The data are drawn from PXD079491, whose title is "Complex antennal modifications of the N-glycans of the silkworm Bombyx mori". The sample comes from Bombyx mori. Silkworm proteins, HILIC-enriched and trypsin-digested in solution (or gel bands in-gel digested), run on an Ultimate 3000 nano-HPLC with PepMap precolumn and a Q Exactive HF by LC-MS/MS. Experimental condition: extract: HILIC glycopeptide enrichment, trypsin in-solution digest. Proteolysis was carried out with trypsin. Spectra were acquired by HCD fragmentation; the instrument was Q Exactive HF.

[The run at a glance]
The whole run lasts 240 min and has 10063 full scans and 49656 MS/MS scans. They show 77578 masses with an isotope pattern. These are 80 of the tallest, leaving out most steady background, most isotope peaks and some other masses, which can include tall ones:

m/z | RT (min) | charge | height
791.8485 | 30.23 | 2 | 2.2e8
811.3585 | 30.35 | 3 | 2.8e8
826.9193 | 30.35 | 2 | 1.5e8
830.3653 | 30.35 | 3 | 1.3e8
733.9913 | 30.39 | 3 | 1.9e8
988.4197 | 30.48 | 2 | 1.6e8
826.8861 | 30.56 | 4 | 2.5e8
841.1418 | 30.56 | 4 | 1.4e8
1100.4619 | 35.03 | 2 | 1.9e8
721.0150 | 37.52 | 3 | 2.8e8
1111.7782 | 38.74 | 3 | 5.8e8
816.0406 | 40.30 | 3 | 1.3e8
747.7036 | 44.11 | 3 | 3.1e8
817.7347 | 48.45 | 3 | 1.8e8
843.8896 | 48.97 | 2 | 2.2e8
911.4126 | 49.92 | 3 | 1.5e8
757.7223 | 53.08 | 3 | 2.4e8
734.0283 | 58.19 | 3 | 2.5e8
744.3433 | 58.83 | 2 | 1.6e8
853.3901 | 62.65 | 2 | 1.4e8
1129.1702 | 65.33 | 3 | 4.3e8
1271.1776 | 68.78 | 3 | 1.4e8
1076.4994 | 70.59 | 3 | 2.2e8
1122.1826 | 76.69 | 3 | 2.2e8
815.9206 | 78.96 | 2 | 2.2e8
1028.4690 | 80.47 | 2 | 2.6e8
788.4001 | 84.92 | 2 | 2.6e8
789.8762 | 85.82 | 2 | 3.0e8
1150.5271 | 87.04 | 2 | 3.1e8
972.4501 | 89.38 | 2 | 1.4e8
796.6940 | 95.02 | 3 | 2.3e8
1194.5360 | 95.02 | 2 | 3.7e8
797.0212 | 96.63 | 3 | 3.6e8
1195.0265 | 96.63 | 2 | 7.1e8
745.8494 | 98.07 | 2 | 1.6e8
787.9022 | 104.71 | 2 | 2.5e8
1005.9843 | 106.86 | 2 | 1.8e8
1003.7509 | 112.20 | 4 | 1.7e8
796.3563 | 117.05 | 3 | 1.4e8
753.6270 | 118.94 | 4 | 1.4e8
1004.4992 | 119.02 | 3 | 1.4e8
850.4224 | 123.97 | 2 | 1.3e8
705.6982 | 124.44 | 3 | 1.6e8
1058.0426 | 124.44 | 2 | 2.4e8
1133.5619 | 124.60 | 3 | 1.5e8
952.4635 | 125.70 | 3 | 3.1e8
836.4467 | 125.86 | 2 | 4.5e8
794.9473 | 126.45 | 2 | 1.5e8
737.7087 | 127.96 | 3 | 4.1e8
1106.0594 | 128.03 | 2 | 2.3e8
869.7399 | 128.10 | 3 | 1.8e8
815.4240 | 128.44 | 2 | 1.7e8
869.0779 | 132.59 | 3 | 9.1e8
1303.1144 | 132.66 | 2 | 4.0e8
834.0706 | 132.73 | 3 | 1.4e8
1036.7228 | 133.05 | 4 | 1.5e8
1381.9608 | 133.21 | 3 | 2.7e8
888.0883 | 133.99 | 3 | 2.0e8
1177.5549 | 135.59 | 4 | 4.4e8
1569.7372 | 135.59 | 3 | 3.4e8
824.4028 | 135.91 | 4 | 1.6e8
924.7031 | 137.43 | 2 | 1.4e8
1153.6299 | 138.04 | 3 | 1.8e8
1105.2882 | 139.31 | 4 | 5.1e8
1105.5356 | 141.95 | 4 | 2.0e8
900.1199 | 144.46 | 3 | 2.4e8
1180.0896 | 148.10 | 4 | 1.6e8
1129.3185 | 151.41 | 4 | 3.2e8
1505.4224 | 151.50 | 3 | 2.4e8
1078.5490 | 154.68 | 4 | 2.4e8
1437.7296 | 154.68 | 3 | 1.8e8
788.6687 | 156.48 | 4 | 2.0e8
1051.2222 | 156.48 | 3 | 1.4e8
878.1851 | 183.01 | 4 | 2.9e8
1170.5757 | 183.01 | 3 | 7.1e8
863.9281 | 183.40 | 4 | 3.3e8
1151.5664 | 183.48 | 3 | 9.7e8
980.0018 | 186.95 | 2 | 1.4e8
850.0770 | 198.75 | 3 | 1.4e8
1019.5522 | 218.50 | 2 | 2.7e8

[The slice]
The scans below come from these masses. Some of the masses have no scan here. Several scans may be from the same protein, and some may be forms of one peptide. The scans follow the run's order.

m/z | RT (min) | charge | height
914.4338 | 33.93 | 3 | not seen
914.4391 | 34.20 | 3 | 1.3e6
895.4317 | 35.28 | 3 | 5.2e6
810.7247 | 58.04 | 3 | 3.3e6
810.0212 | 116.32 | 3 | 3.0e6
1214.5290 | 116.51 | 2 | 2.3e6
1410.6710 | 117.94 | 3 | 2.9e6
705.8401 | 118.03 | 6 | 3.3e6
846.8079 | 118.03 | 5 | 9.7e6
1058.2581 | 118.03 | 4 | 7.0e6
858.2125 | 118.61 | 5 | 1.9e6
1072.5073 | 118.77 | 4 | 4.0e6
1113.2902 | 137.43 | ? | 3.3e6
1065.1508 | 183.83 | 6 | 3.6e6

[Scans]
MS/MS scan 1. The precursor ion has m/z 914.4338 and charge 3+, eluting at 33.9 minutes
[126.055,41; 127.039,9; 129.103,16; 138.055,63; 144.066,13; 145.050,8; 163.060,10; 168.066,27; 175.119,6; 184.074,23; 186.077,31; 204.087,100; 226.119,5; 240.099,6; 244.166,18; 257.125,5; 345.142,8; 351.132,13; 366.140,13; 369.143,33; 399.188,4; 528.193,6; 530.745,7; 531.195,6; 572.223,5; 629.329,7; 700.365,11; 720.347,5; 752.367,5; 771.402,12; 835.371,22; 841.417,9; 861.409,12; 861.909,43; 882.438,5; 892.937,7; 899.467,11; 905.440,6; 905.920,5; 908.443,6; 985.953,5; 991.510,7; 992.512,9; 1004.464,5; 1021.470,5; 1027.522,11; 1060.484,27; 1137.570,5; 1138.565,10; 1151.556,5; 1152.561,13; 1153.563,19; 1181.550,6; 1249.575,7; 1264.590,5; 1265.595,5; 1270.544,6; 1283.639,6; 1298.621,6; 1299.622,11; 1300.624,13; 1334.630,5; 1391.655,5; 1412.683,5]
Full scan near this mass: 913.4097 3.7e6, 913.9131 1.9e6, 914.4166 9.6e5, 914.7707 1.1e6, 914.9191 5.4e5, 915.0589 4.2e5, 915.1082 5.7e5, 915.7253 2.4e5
Assignment: TPQQH(+57.02)ADPQPTAEQQQQAAEQQPK
Confidence: possible
Other contenders: (+57.02)-TPQQHADPQPTAEQQQQAAEQQPK - unlikely
Peak labels under the best match: 244.17: y2, 629.33: y5, 700.37: y6, 771.40: y7, 899.47: y8, 1027.52: y9, 1283.64: y11, 1412.68: y12, 841.42: y15++, 905.44: y16++, 720.35: b6, 835.37: b7, 1060.48: b9, 530.75: b9++, 985.95: b17++, 1021.47: b18++, 1249.58: b22++, 129.10: y1-H2O, 882.44: y8-NH3, 1137.57: y10-H2O, 908.44: p-H2O+++, 399.19: internal PTAE

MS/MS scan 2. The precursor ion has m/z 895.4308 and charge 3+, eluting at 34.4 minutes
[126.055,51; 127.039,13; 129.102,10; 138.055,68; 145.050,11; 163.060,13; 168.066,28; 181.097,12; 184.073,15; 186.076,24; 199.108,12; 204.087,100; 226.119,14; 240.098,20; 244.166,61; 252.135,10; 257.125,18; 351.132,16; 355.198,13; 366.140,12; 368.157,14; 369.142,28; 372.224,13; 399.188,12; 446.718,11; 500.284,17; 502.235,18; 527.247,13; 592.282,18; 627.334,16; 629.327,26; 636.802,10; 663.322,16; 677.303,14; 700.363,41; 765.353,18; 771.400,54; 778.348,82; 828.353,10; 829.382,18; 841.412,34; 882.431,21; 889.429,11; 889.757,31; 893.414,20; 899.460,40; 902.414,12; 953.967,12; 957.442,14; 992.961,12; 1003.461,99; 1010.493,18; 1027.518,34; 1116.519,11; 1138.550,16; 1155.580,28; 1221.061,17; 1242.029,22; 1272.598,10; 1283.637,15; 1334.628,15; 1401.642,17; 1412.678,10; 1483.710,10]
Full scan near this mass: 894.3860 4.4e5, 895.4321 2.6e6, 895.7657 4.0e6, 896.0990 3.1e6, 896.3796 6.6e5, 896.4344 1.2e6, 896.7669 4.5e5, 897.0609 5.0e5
Assignment: TPQQHADPQPTAEQQQQAAEQQPK
Confidence: confident
Peak labels: 244.17: y2, 372.22: y3, 500.28: y4, 629.33: y5, 700.36: y6, 771.40: y7, 899.46: y8, 1027.52: y9, 1155.58: y10, 1283.64: y11, 1412.68: y12, 1483.71: y13, 841.41: y15++, 953.97: y17++, 199.11: b2, 592.28: b5, 663.32: b6, 778.35: b7, 1003.46: b9, 502.24: b9++, 1272.60: b12, 636.80: b12++, 1401.64: b13, 765.35: b14++, 829.38: b15++, 893.41: b16++, 957.44: b17++, 992.96: b18++, 1221.06: b22++, 129.10: y1-H2O, 355.20: y3-NH3, 882.43: y8-NH3, 1010.49: y9-NH3, 1138.55: y10-NH3, 181.10: b2-H2O, 889.43: p-H2O+++, 889.76: p-NH3+++, 226.12: internal PQ, 257.13: internal QQ, 399.19: internal PTAE, 527.25: internal PTAEQ, 677.30: internal PQQHAD

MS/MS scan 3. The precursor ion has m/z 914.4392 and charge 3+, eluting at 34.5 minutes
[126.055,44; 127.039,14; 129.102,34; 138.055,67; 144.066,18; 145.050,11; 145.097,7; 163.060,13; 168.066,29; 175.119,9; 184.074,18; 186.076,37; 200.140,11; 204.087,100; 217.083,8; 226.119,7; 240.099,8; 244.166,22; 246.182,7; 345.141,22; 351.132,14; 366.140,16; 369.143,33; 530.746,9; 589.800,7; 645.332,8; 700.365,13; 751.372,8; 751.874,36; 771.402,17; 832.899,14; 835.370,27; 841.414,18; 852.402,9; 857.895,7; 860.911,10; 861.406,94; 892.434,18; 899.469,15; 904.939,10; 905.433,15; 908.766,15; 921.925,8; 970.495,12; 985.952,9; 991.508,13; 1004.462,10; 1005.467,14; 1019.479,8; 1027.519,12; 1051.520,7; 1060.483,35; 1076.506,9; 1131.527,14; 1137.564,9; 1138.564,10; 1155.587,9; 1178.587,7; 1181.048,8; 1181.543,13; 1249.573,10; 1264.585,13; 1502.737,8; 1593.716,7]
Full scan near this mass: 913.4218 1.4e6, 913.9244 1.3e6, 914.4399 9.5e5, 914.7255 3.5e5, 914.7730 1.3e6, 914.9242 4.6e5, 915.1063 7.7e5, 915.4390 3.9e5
Assignment: unassigned

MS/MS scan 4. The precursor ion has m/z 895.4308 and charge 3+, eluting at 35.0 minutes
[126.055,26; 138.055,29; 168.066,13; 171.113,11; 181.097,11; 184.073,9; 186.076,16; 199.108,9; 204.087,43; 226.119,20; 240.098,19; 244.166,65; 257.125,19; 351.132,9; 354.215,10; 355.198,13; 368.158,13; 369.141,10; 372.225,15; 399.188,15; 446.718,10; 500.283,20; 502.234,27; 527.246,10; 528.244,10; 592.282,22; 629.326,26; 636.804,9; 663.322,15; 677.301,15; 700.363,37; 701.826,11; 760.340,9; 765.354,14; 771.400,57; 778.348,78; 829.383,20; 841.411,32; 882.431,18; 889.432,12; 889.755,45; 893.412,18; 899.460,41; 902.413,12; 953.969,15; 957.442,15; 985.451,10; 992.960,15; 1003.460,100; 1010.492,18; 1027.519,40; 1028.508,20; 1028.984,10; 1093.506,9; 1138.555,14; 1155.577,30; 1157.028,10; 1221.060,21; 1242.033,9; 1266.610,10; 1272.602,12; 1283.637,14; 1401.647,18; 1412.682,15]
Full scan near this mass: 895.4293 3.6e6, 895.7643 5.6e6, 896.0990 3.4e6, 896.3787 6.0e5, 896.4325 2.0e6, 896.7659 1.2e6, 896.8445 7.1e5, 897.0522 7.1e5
The same precursor as scan 2. Shared peaks include that scan's y7, y8, y9, y10, y11, y12, y15++ and y17++.
Assignment: TPQQHADPQPTAEQQQQAAEQQPK
Confidence: confident
Peak labels: 244.17: y2, 372.23: y3, 500.28: y4, 629.33: y5, 700.36: y6, 771.40: y7, 899.46: y8, 1027.52: y9, 1155.58: y10, 1283.64: y11, 1412.68: y12, 841.41: y15++, 953.97: y17++, 199.11: b2, 592.28: b5, 663.32: b6, 778.35: b7, 1003.46: b9, 502.23: b9++, 1272.60: b12, 636.80: b12++, 1401.65: b13, 765.35: b14++, 829.38: b15++, 893.41: b16++, 957.44: b17++, 992.96: b18++, 1157.03: b21++, 1221.06: b22++, 354.22: y3-H2O, 355.20: y3-NH3, 882.43: y8-NH3, 1010.49: y9-NH3, 1138.56: y10-NH3, 1266.61: y11-NH3, 181.10: b2-H2O, 760.34: b7-H2O, 985.45: b9-H2O, 171.11: a2, 889.43: p-H2O+++, 889.76: p-NH3+++, 226.12: internal PQ, 257.13: internal QQ, 399.19: internal PTAE, 527.25: internal PTAEQ, 677.30: internal PQQHAD

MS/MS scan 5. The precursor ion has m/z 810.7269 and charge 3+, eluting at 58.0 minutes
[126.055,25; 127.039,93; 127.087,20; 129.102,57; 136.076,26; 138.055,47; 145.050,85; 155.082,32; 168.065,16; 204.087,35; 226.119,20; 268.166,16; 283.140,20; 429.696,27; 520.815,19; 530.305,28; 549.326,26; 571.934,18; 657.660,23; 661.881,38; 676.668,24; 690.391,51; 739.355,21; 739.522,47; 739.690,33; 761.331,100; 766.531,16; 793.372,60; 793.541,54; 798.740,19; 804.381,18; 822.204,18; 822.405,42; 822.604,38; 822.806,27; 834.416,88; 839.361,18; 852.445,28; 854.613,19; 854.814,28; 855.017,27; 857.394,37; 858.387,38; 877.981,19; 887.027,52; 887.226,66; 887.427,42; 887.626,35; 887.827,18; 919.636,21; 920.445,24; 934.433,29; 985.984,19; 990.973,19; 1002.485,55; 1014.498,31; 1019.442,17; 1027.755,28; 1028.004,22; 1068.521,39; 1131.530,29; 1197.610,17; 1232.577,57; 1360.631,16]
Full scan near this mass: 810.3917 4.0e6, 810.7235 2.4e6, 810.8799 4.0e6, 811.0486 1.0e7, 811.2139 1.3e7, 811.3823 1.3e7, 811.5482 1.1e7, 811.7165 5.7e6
Assignment: KLDSSDDPPLQTEGTEERPGEK as its M+2 isotope
Confidence: probable
Peak labels: 1002.49: y9, 1131.53: y10, 1232.58: y11, 1360.63: y12, 834.42: y15++, 761.33: b7, 858.39: b8, 429.70: b8++, 1068.52: b10, 857.39: b16++, 129.10: y1-H2O, 804.38: p-NH3+++

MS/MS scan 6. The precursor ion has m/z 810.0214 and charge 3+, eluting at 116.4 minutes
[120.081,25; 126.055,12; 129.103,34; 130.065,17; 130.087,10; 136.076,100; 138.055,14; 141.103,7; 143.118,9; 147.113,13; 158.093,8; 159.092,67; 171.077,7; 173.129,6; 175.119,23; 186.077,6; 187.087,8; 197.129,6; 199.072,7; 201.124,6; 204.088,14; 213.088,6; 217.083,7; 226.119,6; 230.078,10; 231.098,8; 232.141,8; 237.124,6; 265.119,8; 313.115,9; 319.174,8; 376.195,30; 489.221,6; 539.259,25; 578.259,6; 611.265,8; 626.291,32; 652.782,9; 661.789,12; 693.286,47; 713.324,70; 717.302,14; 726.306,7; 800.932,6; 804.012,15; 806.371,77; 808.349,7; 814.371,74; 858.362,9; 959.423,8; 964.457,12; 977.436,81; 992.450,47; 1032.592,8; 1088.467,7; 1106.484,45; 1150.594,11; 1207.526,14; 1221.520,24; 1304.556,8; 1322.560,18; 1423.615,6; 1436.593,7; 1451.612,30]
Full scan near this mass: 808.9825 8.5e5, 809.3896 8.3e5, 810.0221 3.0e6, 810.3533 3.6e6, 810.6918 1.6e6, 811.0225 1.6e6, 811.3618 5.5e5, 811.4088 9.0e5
Assignment: RYEEDLWNDTEYTSSYGSGR
Confidence: confident
Peak labels: 175.12: y1, 232.14: y2, 319.17: y3, 376.20: y4, 539.26: y5, 626.29: y6, 713.32: y7, 814.37: y8, 977.44: y9, 489.22: y9++, 1207.53: y11, 1436.59: y13, 578.26: b4, 693.29: b5, 806.37: b6, 992.45: b7, 1106.48: b8, 1221.52: b9, 611.27: b9++, 1322.56: b10, 661.79: b10++, 1451.61: b11, 726.31: b11++, 858.36: b13++, 158.09: y1-NH3, 959.42: y9-H2O, 1304.56: b10-H2O, 652.78: b10-H2O++, 717.30: b11-H2O++, 964.46: a7, 1423.62: a11, 804.01: p-H2O+++, 199.07: internal DT-H2O, 213.09: internal TE-H2O, 217.08: internal DT, 230.08: internal ND, 231.10: internal TE, 237.12: internal YT-CO, 265.12: internal YT, 136.08: imm. Y, 159.09: imm. W

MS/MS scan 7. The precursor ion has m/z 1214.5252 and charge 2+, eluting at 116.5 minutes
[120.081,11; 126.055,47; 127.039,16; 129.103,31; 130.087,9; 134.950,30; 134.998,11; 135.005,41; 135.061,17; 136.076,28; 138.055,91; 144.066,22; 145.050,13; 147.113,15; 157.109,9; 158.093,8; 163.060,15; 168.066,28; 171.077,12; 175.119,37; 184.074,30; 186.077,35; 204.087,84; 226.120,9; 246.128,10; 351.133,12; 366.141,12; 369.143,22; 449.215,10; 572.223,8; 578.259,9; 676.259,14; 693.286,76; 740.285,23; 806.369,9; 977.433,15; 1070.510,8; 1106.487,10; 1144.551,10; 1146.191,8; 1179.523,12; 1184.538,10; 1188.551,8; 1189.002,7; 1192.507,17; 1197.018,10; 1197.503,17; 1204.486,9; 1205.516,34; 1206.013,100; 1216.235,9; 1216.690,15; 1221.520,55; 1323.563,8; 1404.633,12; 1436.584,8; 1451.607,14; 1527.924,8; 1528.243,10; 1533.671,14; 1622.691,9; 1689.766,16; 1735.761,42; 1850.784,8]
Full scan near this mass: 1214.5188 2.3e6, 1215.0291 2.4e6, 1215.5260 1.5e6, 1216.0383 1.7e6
The same neutral mass as scan 6, at another charge and at about the same time. Shared peaks include that scan's b5, b6, b8, b9, b11, y1, y9 and y13.
Assignment: RYEEDLWNDTEYTSSYGSGR
Confidence: probable
Peak labels: 175.12: y1, 977.43: y9, 1436.58: y13, 1735.76: y15, 1850.78: y16, 449.22: b3, 578.26: b4, 693.29: b5, 806.37: b6, 1106.49: b8, 1221.52: b9, 1451.61: b11, 157.11: y1-H2O, 158.09: y1-NH3, 676.26: b5-NH3, 1204.49: b9-NH3, 1205.52: p-H2O++, 1206.01: p-NH3++, 136.08: imm. Y

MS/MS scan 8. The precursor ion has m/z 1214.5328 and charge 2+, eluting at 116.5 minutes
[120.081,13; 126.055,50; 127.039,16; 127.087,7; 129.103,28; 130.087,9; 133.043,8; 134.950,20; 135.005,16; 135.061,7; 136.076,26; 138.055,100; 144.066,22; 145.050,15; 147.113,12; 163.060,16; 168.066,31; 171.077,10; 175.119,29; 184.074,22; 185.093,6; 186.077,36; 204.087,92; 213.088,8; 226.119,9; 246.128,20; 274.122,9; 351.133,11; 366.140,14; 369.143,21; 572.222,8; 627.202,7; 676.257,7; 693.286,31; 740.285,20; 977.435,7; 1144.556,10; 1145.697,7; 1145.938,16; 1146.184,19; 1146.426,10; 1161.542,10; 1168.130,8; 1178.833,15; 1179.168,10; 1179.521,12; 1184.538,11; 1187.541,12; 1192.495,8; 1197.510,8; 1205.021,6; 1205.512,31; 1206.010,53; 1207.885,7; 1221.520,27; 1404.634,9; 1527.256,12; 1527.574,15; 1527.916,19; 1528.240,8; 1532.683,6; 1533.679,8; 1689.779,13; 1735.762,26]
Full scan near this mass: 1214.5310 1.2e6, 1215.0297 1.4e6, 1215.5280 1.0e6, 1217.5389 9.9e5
The same neutral mass as scan 6, in a different charge state and at about the same time. Recurring here: that scan's b5, b9, y1 and y9.
Assignment: RYEEDLWNDTEYTSSYGSGR
Confidence: possible
Peak labels: 175.12: y1, 977.44: y9, 1735.76: y15, 693.29: b5, 1221.52: b9, 676.26: b5-NH3, 1205.51: p-H2O++, 1206.01: p-NH3++, 136.08: imm. Y

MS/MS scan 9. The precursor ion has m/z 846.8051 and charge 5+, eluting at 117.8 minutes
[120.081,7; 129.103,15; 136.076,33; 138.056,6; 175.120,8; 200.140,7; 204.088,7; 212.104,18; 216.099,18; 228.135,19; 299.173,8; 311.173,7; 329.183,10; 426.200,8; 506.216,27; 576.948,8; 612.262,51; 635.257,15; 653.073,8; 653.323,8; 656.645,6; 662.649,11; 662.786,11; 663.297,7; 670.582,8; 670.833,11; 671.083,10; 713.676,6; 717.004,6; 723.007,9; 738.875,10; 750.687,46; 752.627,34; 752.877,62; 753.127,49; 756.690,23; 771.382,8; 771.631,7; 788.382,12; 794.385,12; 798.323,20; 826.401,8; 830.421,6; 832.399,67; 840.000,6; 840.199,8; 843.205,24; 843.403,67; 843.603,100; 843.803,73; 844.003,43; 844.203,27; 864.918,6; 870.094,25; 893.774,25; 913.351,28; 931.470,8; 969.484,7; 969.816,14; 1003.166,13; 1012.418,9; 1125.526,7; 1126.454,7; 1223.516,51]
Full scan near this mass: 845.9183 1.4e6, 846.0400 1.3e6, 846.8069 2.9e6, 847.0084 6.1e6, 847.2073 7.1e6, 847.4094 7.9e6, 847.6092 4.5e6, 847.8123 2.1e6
Assignment: YRPDEQPSLRPHHDSSTYTINLALNTPNVDYEGGGC(+57.02)R
Confidence: confident
Peak labels: 175.12: y1, 506.22: y5, 635.26: y6, 798.32: y7, 913.35: y8, 1012.42: y9, 1126.45: y10, 1223.52: y11, 612.26: y11++, 662.79: y12++, 738.88: b12++, 864.92: b14++, 576.95: b14+++, 723.01: b18+++, 756.69: b19+++, 794.39: b20+++, 832.40: b21+++, 870.09: b22+++, 893.77: b23+++, 931.47: b24+++, 969.48: b25+++, 1003.17: b26+++, 1125.53: b19-H2O++, 843.21: p-H2O^5, 843.40: p-NH3^5, 200.14: internal IN-CO, 212.10: internal PN, 216.10: internal NT, 228.14: internal IN, 299.17: internal NLA, 311.17: internal PNV, 329.18: internal TIN, 426.20: internal PNVD, 136.08: imm. Y, 843.60: p-NH3^5 isotope, 843.80: p-NH3^5 2nd isotope, 844.00: p-NH3^5 3rd isotope, 969.82: b25+++ isotope

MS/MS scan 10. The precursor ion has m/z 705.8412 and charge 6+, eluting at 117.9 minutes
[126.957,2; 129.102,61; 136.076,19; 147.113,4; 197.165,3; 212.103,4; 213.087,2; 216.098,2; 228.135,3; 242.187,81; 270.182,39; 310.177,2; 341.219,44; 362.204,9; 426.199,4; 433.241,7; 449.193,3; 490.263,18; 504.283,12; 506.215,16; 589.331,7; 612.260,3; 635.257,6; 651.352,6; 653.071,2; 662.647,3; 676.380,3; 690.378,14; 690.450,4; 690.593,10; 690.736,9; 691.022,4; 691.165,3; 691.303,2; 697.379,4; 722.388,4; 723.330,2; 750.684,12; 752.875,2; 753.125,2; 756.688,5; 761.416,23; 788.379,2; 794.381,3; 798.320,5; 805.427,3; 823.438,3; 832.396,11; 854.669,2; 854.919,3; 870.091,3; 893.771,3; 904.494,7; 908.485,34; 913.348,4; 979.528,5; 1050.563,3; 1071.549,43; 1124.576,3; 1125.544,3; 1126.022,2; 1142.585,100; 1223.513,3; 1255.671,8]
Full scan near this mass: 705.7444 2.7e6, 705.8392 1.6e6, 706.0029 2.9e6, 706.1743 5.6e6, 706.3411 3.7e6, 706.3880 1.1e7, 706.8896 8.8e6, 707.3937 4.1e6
Same neutral mass as scan 9, in a different charge state and at about the same time. Shared peaks include that scan's b22+++, b23+++, y5, y6, y7, y8, y11 and y11++.
Assignment: YRPDEQPSLRPHHDSSTYTINLALNTPNVDYEGGGC(+57.02)R
Confidence: probable
Peak labels: 449.19: y4, 506.22: y5, 635.26: y6, 798.32: y7, 913.35: y8, 1223.51: y11, 612.26: y11++, 756.69: b19+++, 794.38: b20+++, 832.40: b21+++, 870.09: b22+++, 893.77: b23+++, 1126.02: b19-NH3++, 136.08: imm. Y

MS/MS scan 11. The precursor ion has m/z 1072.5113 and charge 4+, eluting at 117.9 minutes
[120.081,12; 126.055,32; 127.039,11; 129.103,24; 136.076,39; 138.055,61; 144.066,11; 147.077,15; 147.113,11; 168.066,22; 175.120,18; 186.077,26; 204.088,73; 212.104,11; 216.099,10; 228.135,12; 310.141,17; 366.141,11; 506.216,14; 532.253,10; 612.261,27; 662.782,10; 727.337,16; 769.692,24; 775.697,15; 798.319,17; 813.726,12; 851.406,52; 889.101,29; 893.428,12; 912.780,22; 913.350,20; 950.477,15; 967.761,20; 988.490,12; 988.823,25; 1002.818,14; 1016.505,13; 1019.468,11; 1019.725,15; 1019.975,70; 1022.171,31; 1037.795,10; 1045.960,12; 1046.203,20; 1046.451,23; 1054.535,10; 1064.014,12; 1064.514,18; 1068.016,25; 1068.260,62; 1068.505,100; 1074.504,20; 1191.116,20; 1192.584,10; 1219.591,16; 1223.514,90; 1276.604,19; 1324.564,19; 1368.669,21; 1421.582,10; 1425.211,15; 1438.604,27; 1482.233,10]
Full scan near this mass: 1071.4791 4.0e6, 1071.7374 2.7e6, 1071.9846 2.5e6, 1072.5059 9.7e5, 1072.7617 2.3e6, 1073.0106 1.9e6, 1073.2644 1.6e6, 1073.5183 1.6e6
Assignment: YRPDEQPSLRPH(+57.02)HDSSTYTINLALNTPNVDYEGGGC(+57.02)R
Confidence: unlikely
Other contenders: YRPDEQPSLRPHH(+57.02)DSSTYTINLALNTPNVDYEGGGC(+57.02)R - unlikely
Peak labels under the best match: 175.12: y1, 506.22: y5, 798.32: y7, 913.35: y8, 1223.51: y11, 612.26: y11++, 1324.56: y12, 662.78: y12++, 1438.60: y13, 532.25: b4, 893.43: b14++, 775.70: b19+++, 1219.59: b20++, 1276.60: b21++, 851.41: b21+++, 889.10: b22+++, 1368.67: b23++, 912.78: b23+++, 1425.21: b24++, 950.48: b24+++, 1482.23: b25++, 988.49: b25+++, 1022.17: b26+++, 1421.58: y13-NH3, 1068.26: p-NH3++++, 212.10: internal PN, 216.10: internal NT, 228.14: internal IN, 136.08: imm. Y, 988.82: b25+++ isotope, 1068.51: p-NH3++++ isotope

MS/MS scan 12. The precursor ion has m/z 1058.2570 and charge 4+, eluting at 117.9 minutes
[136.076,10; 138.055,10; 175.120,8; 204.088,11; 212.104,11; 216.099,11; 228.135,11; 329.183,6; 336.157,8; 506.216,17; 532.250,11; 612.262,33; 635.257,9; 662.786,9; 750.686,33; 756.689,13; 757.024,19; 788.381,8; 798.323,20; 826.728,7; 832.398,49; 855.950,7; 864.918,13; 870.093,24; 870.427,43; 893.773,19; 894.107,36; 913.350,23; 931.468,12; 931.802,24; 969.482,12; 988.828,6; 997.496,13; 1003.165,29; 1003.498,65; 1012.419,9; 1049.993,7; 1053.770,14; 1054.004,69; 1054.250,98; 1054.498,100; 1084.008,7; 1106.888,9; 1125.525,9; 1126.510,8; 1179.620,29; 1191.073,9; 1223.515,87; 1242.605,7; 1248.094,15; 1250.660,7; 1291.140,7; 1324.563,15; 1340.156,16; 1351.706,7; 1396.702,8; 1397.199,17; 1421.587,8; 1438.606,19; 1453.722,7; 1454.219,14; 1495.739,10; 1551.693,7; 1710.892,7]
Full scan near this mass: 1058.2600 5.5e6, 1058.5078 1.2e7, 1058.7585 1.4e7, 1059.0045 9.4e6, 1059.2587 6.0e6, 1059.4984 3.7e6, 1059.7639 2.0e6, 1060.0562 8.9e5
The same neutral mass as scan 10, at another charge and at about the same time. Shared peaks include scan 10's b22+++, b23+++, y5, y6, y7, y8, y11 and y11++.
Assignment: YRPDEQPSLRPHHDSSTYTINLALNTPNVDYEGGGC(+57.02)R
Confidence: confident
Peak labels: 175.12: y1, 506.22: y5, 635.26: y6, 798.32: y7, 913.35: y8, 1012.42: y9, 1223.52: y11, 612.26: y11++, 1324.56: y12, 662.79: y12++, 1438.61: y13, 1551.69: y14, 532.25: b4, 864.92: b14++, 1084.01: b18++, 756.69: b19+++, 1191.07: b20++, 1248.09: b21++, 832.40: b21+++, 870.09: b22+++, 1340.16: b23++, 893.77: b23+++, 1396.70: b24++, 931.47: b24+++, 1453.72: b25++, 969.48: b25+++, 1003.17: b26+++, 1421.59: y13-NH3, 1125.53: b19-H2O++, 1495.74: b26-NH3++, 1054.00: p-NH3++++, 212.10: internal PN, 216.10: internal NT, 228.14: internal IN, 329.18: internal TIN, 136.08: imm. Y, 757.02: b19+++ isotope, 870.43: b22+++ isotope, 894.11: b23+++ isotope, 931.80: b24+++ isotope, 1003.50: b26+++ isotope, 1054.25: p-NH3++++ isotope, 1054.50: p-NH3++++ 2nd isotope, 1397.20: b24++ isotope, 1454.22: b25++ isotope
Likely interfering peptide: TYAAPVYTAPAYTAPVYAAR (2+, m/z 1059.05): 336.16: b3, 1179.62: y11, 1250.66: y12, 1351.71: y13, 1710.89: y16

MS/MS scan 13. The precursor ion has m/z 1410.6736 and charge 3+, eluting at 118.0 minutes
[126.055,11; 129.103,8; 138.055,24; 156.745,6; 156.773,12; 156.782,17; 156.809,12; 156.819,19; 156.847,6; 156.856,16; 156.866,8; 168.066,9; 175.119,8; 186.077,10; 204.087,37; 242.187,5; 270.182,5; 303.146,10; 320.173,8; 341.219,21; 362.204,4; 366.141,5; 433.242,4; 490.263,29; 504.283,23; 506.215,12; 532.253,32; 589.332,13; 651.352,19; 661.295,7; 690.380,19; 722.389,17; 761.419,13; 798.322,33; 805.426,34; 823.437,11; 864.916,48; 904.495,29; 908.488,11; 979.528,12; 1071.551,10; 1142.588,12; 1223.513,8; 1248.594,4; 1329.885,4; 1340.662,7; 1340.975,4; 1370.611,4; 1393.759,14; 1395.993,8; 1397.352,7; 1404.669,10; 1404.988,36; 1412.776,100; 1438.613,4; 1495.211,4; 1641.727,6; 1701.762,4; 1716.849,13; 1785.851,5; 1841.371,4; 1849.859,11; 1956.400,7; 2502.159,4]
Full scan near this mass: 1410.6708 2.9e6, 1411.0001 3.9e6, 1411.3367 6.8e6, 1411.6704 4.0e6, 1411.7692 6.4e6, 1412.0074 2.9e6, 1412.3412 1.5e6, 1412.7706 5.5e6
Same neutral mass as scan 12, in a different charge state and at about the same time. The peaks in common include scan 12's b4, b14++, y1, y5, y7, y11 and y13.
Assignment: YRPDEQPSLRPHHDSSTYTINLALNTPNVDYEGGGC(+57.02)R
Confidence: probable
Peak labels: 175.12: y1, 506.22: y5, 798.32: y7, 1223.51: y11, 1438.61: y13, 1849.86: y17, 2502.16: y23, 320.17: b2, 532.25: b4, 661.30: b5, 864.92: b14++, 1716.85: b30++, 1841.37: y33-NH3++, 303.15: b2-NH3, 1404.67: p-H2O+++, 1404.99: p-NH3+++, 341.22: internal INL

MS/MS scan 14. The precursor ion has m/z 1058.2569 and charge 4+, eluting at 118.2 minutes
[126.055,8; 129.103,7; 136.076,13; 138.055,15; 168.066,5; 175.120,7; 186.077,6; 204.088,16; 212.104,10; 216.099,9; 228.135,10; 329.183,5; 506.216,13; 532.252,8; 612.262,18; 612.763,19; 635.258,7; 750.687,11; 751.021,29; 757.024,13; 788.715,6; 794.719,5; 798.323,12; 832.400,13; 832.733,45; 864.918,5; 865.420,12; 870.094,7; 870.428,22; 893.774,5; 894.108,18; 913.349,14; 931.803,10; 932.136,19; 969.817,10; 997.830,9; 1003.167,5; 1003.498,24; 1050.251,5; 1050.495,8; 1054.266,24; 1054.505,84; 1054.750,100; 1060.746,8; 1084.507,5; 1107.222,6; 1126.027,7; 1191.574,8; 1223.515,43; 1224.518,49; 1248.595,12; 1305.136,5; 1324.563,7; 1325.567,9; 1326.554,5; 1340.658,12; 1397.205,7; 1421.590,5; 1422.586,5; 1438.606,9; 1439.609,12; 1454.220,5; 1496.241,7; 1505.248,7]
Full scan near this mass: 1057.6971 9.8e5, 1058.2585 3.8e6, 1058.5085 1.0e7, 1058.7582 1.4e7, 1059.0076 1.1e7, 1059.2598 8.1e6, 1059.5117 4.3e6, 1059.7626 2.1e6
Same precursor as scan 12 and at about the same time. Recurring here: that scan's y5, y6, y7, y8, y11, y11++, y12 and y13.
Assignment: YRPDEQPSLRPHHDSSTYTINLALNTPNVDYEGGGC(+57.02)R
Confidence: probable
Peak labels: 175.12: y1, 506.22: y5, 635.26: y6, 798.32: y7, 913.35: y8, 1223.52: y11, 612.26: y11++, 1324.56: y12, 1438.61: y13, 532.25: b4, 864.92: b14++, 832.40: b21+++, 870.09: b22+++, 893.77: b23+++, 1003.17: b26+++, 1421.59: y13-NH3, 1126.03: b19-NH3++, 329.18: internal TIN, 136.08: imm. Y, 612.76: y11++ isotope, 1224.52: y11 isotope, 1325.57: y12 isotope, 1422.59: y13-NH3 isotope, 1439.61: y13 isotope

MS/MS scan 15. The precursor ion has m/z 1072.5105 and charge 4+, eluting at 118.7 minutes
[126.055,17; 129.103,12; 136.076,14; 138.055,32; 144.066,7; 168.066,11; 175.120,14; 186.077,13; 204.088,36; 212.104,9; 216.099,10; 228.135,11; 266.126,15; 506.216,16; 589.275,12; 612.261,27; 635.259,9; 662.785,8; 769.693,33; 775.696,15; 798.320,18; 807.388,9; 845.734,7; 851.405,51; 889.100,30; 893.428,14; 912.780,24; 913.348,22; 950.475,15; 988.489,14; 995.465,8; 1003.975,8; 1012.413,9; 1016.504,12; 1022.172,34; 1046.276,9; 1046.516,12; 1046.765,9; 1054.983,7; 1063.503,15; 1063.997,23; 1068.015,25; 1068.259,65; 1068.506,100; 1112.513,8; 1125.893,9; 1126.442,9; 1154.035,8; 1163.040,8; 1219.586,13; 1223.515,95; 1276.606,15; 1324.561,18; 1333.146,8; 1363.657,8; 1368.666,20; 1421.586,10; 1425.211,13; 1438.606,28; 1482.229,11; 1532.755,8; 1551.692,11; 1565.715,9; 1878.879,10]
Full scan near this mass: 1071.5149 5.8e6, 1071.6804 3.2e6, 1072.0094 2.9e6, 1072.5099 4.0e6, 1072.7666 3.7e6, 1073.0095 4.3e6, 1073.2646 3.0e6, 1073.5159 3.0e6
Assignment: YRPD(+57.02)EQPSLRPHHDSSTYTINLALNTPNVDYEGGGC(+57.02)R
Confidence: unlikely
Other contenders: (+57.02)-YRPDEQPSLRPHHDSSTYTINLALNTPNVDYEGGGC(+57.02)R - unlikely; YRPDEQPSLRPH(+57.02)HDSSTYTINLALNTPNVDYEGGGC(+57.02)R - unlikely; YRPDEQPSLRPHH(+57.02)DSSTYTINLALNTPNVDYEGGGC(+57.02)R - unlikely
Peak labels under the best match: 175.12: y1, 506.22: y5, 635.26: y6, 798.32: y7, 913.35: y8, 1012.41: y9, 1223.52: y11, 612.26: y11++, 1324.56: y12, 662.79: y12++, 1438.61: y13, 1551.69: y14, 589.28: b4, 893.43: b14++, 1112.51: b18++, 1163.04: b19++, 775.70: b19+++, 1219.59: b20++, 1276.61: b21++, 851.41: b21+++, 1333.15: b22++, 889.10: b22+++, 1368.67: b23++, 912.78: b23+++, 1425.21: b24++, 950.48: b24+++, 1482.23: b25++, 988.49: b25+++, 1532.76: b26++, 1022.17: b26+++, 1421.59: y13-NH3, 1154.04: b19-H2O++, 1068.26: p-NH3++++, 212.10: internal PN, 216.10: internal NT, 228.14: internal IN, 136.08: imm. Y, 1068.51: p-NH3++++ isotope

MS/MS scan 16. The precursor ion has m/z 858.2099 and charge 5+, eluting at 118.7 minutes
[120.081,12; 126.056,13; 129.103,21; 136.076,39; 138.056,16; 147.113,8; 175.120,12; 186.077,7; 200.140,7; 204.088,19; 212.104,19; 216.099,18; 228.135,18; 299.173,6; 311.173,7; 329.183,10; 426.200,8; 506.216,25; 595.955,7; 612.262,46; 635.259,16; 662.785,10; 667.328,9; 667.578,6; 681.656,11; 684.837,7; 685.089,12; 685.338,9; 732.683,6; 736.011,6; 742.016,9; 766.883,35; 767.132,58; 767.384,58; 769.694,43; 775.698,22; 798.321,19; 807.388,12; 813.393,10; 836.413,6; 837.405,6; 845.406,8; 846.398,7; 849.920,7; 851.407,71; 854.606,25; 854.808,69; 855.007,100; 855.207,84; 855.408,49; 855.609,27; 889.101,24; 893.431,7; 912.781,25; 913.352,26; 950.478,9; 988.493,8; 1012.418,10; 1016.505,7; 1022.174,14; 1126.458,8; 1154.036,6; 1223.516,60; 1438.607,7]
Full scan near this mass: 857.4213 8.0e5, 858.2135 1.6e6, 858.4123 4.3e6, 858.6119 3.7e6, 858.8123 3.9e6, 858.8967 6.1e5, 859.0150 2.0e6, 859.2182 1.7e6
Assignment: (+57.02)-YRPDEQPSLRPHHDSSTYTINLALNTPNVDYEGGGC(+57.02)R
Confidence: possible
Other contenders: YRPDEQPSLRPH(+57.02)HDSSTYTINLALNTPNVDYEGGGC(+57.02)R - unlikely
Peak labels under the best match: 175.12: y1, 506.22: y5, 635.26: y6, 798.32: y7, 913.35: y8, 1012.42: y9, 1126.46: y10, 1223.52: y11, 612.26: y11++, 662.79: y12++, 1438.61: y13, 767.38: b12++, 893.43: b14++, 595.96: b14+++, 742.02: b18+++, 775.70: b19+++, 813.39: b20+++, 851.41: b21+++, 889.10: b22+++, 912.78: b23+++, 950.48: b24+++, 988.49: b25+++, 1022.17: b26+++, 1154.04: b19-H2O++, 854.61: p-H2O^5, 854.81: p-NH3^5, 200.14: internal IN-CO, 212.10: internal PN, 216.10: internal NT, 228.14: internal IN, 299.17: internal NLA, 311.17: internal PNV, 329.18: internal TIN, 426.20: internal PNVD, 136.08: imm. Y, 855.01: p-NH3^5 isotope, 855.21: p-NH3^5 2nd isotope, 855.41: p-NH3^5 3rd isotope

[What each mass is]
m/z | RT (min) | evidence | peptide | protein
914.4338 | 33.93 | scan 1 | TPQQH(+57.02)ADPQPTAEQQQQAAEQQPK (uncertain) | HTH La-type RNA-binding domain-containing protein (A0A8R2R0S6), if the peptide is right
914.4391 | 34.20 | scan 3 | unknown | -
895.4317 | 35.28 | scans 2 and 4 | TPQQHADPQPTAEQQQQAAEQQPK | HTH La-type RNA-binding domain-containing protein (A0A8R2R0S6)
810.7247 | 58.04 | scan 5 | KLDSSDDPPLQTEGTEERPGEK as its M+2 isotope | HTH La-type RNA-binding domain-containing protein (A0A8R2R0S6)
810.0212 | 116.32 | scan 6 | RYEEDLWNDTEYTSSYGSGR | HTH La-type RNA-binding domain-containing protein (A0A8R2R0S6)
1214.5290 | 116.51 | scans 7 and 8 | RYEEDLWNDTEYTSSYGSGR | HTH La-type RNA-binding domain-containing protein (A0A8R2R0S6)
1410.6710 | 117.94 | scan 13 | YRPDEQPSLRPHHDSSTYTINLALNTPNVDYEGGGC(+57.02)R | procollagen-lysine 5-dioxygenase (A0A8R2GBG6)
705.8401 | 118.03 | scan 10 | YRPDEQPSLRPHHDSSTYTINLALNTPNVDYEGGGC(+57.02)R | procollagen-lysine 5-dioxygenase (A0A8R2GBG6)
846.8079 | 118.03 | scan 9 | YRPDEQPSLRPHHDSSTYTINLALNTPNVDYEGGGC(+57.02)R | procollagen-lysine 5-dioxygenase (A0A8R2GBG6)
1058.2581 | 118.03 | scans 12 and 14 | YRPDEQPSLRPHHDSSTYTINLALNTPNVDYEGGGC(+57.02)R | procollagen-lysine 5-dioxygenase (A0A8R2GBG6)
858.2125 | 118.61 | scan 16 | (+57.02)-YRPDEQPSLRPHHDSSTYTINLALNTPNVDYEGGGC(+57.02)R (only a guess) | procollagen-lysine 5-dioxygenase (A0A8R2GBG6), if the peptide is right
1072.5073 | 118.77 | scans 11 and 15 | YRPDEQPSLRPH(+57.02)HDSSTYTINLALNTPNVDYEGGGC(+57.02)R (only a guess) | procollagen-lysine 5-dioxygenase (A0A8R2GBG6), if the peptide is right
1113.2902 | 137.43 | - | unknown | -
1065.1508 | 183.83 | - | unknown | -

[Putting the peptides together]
- Scans 2, 4, 5, 6 and 7: 3 peptides of HTH La-type RNA-binding domain-containing protein (A0A8R2R0S6). These scans cover residues 80-103, 624-645 and 858-877 of its 1263 residues. Scans 1 and 8 may belong here too.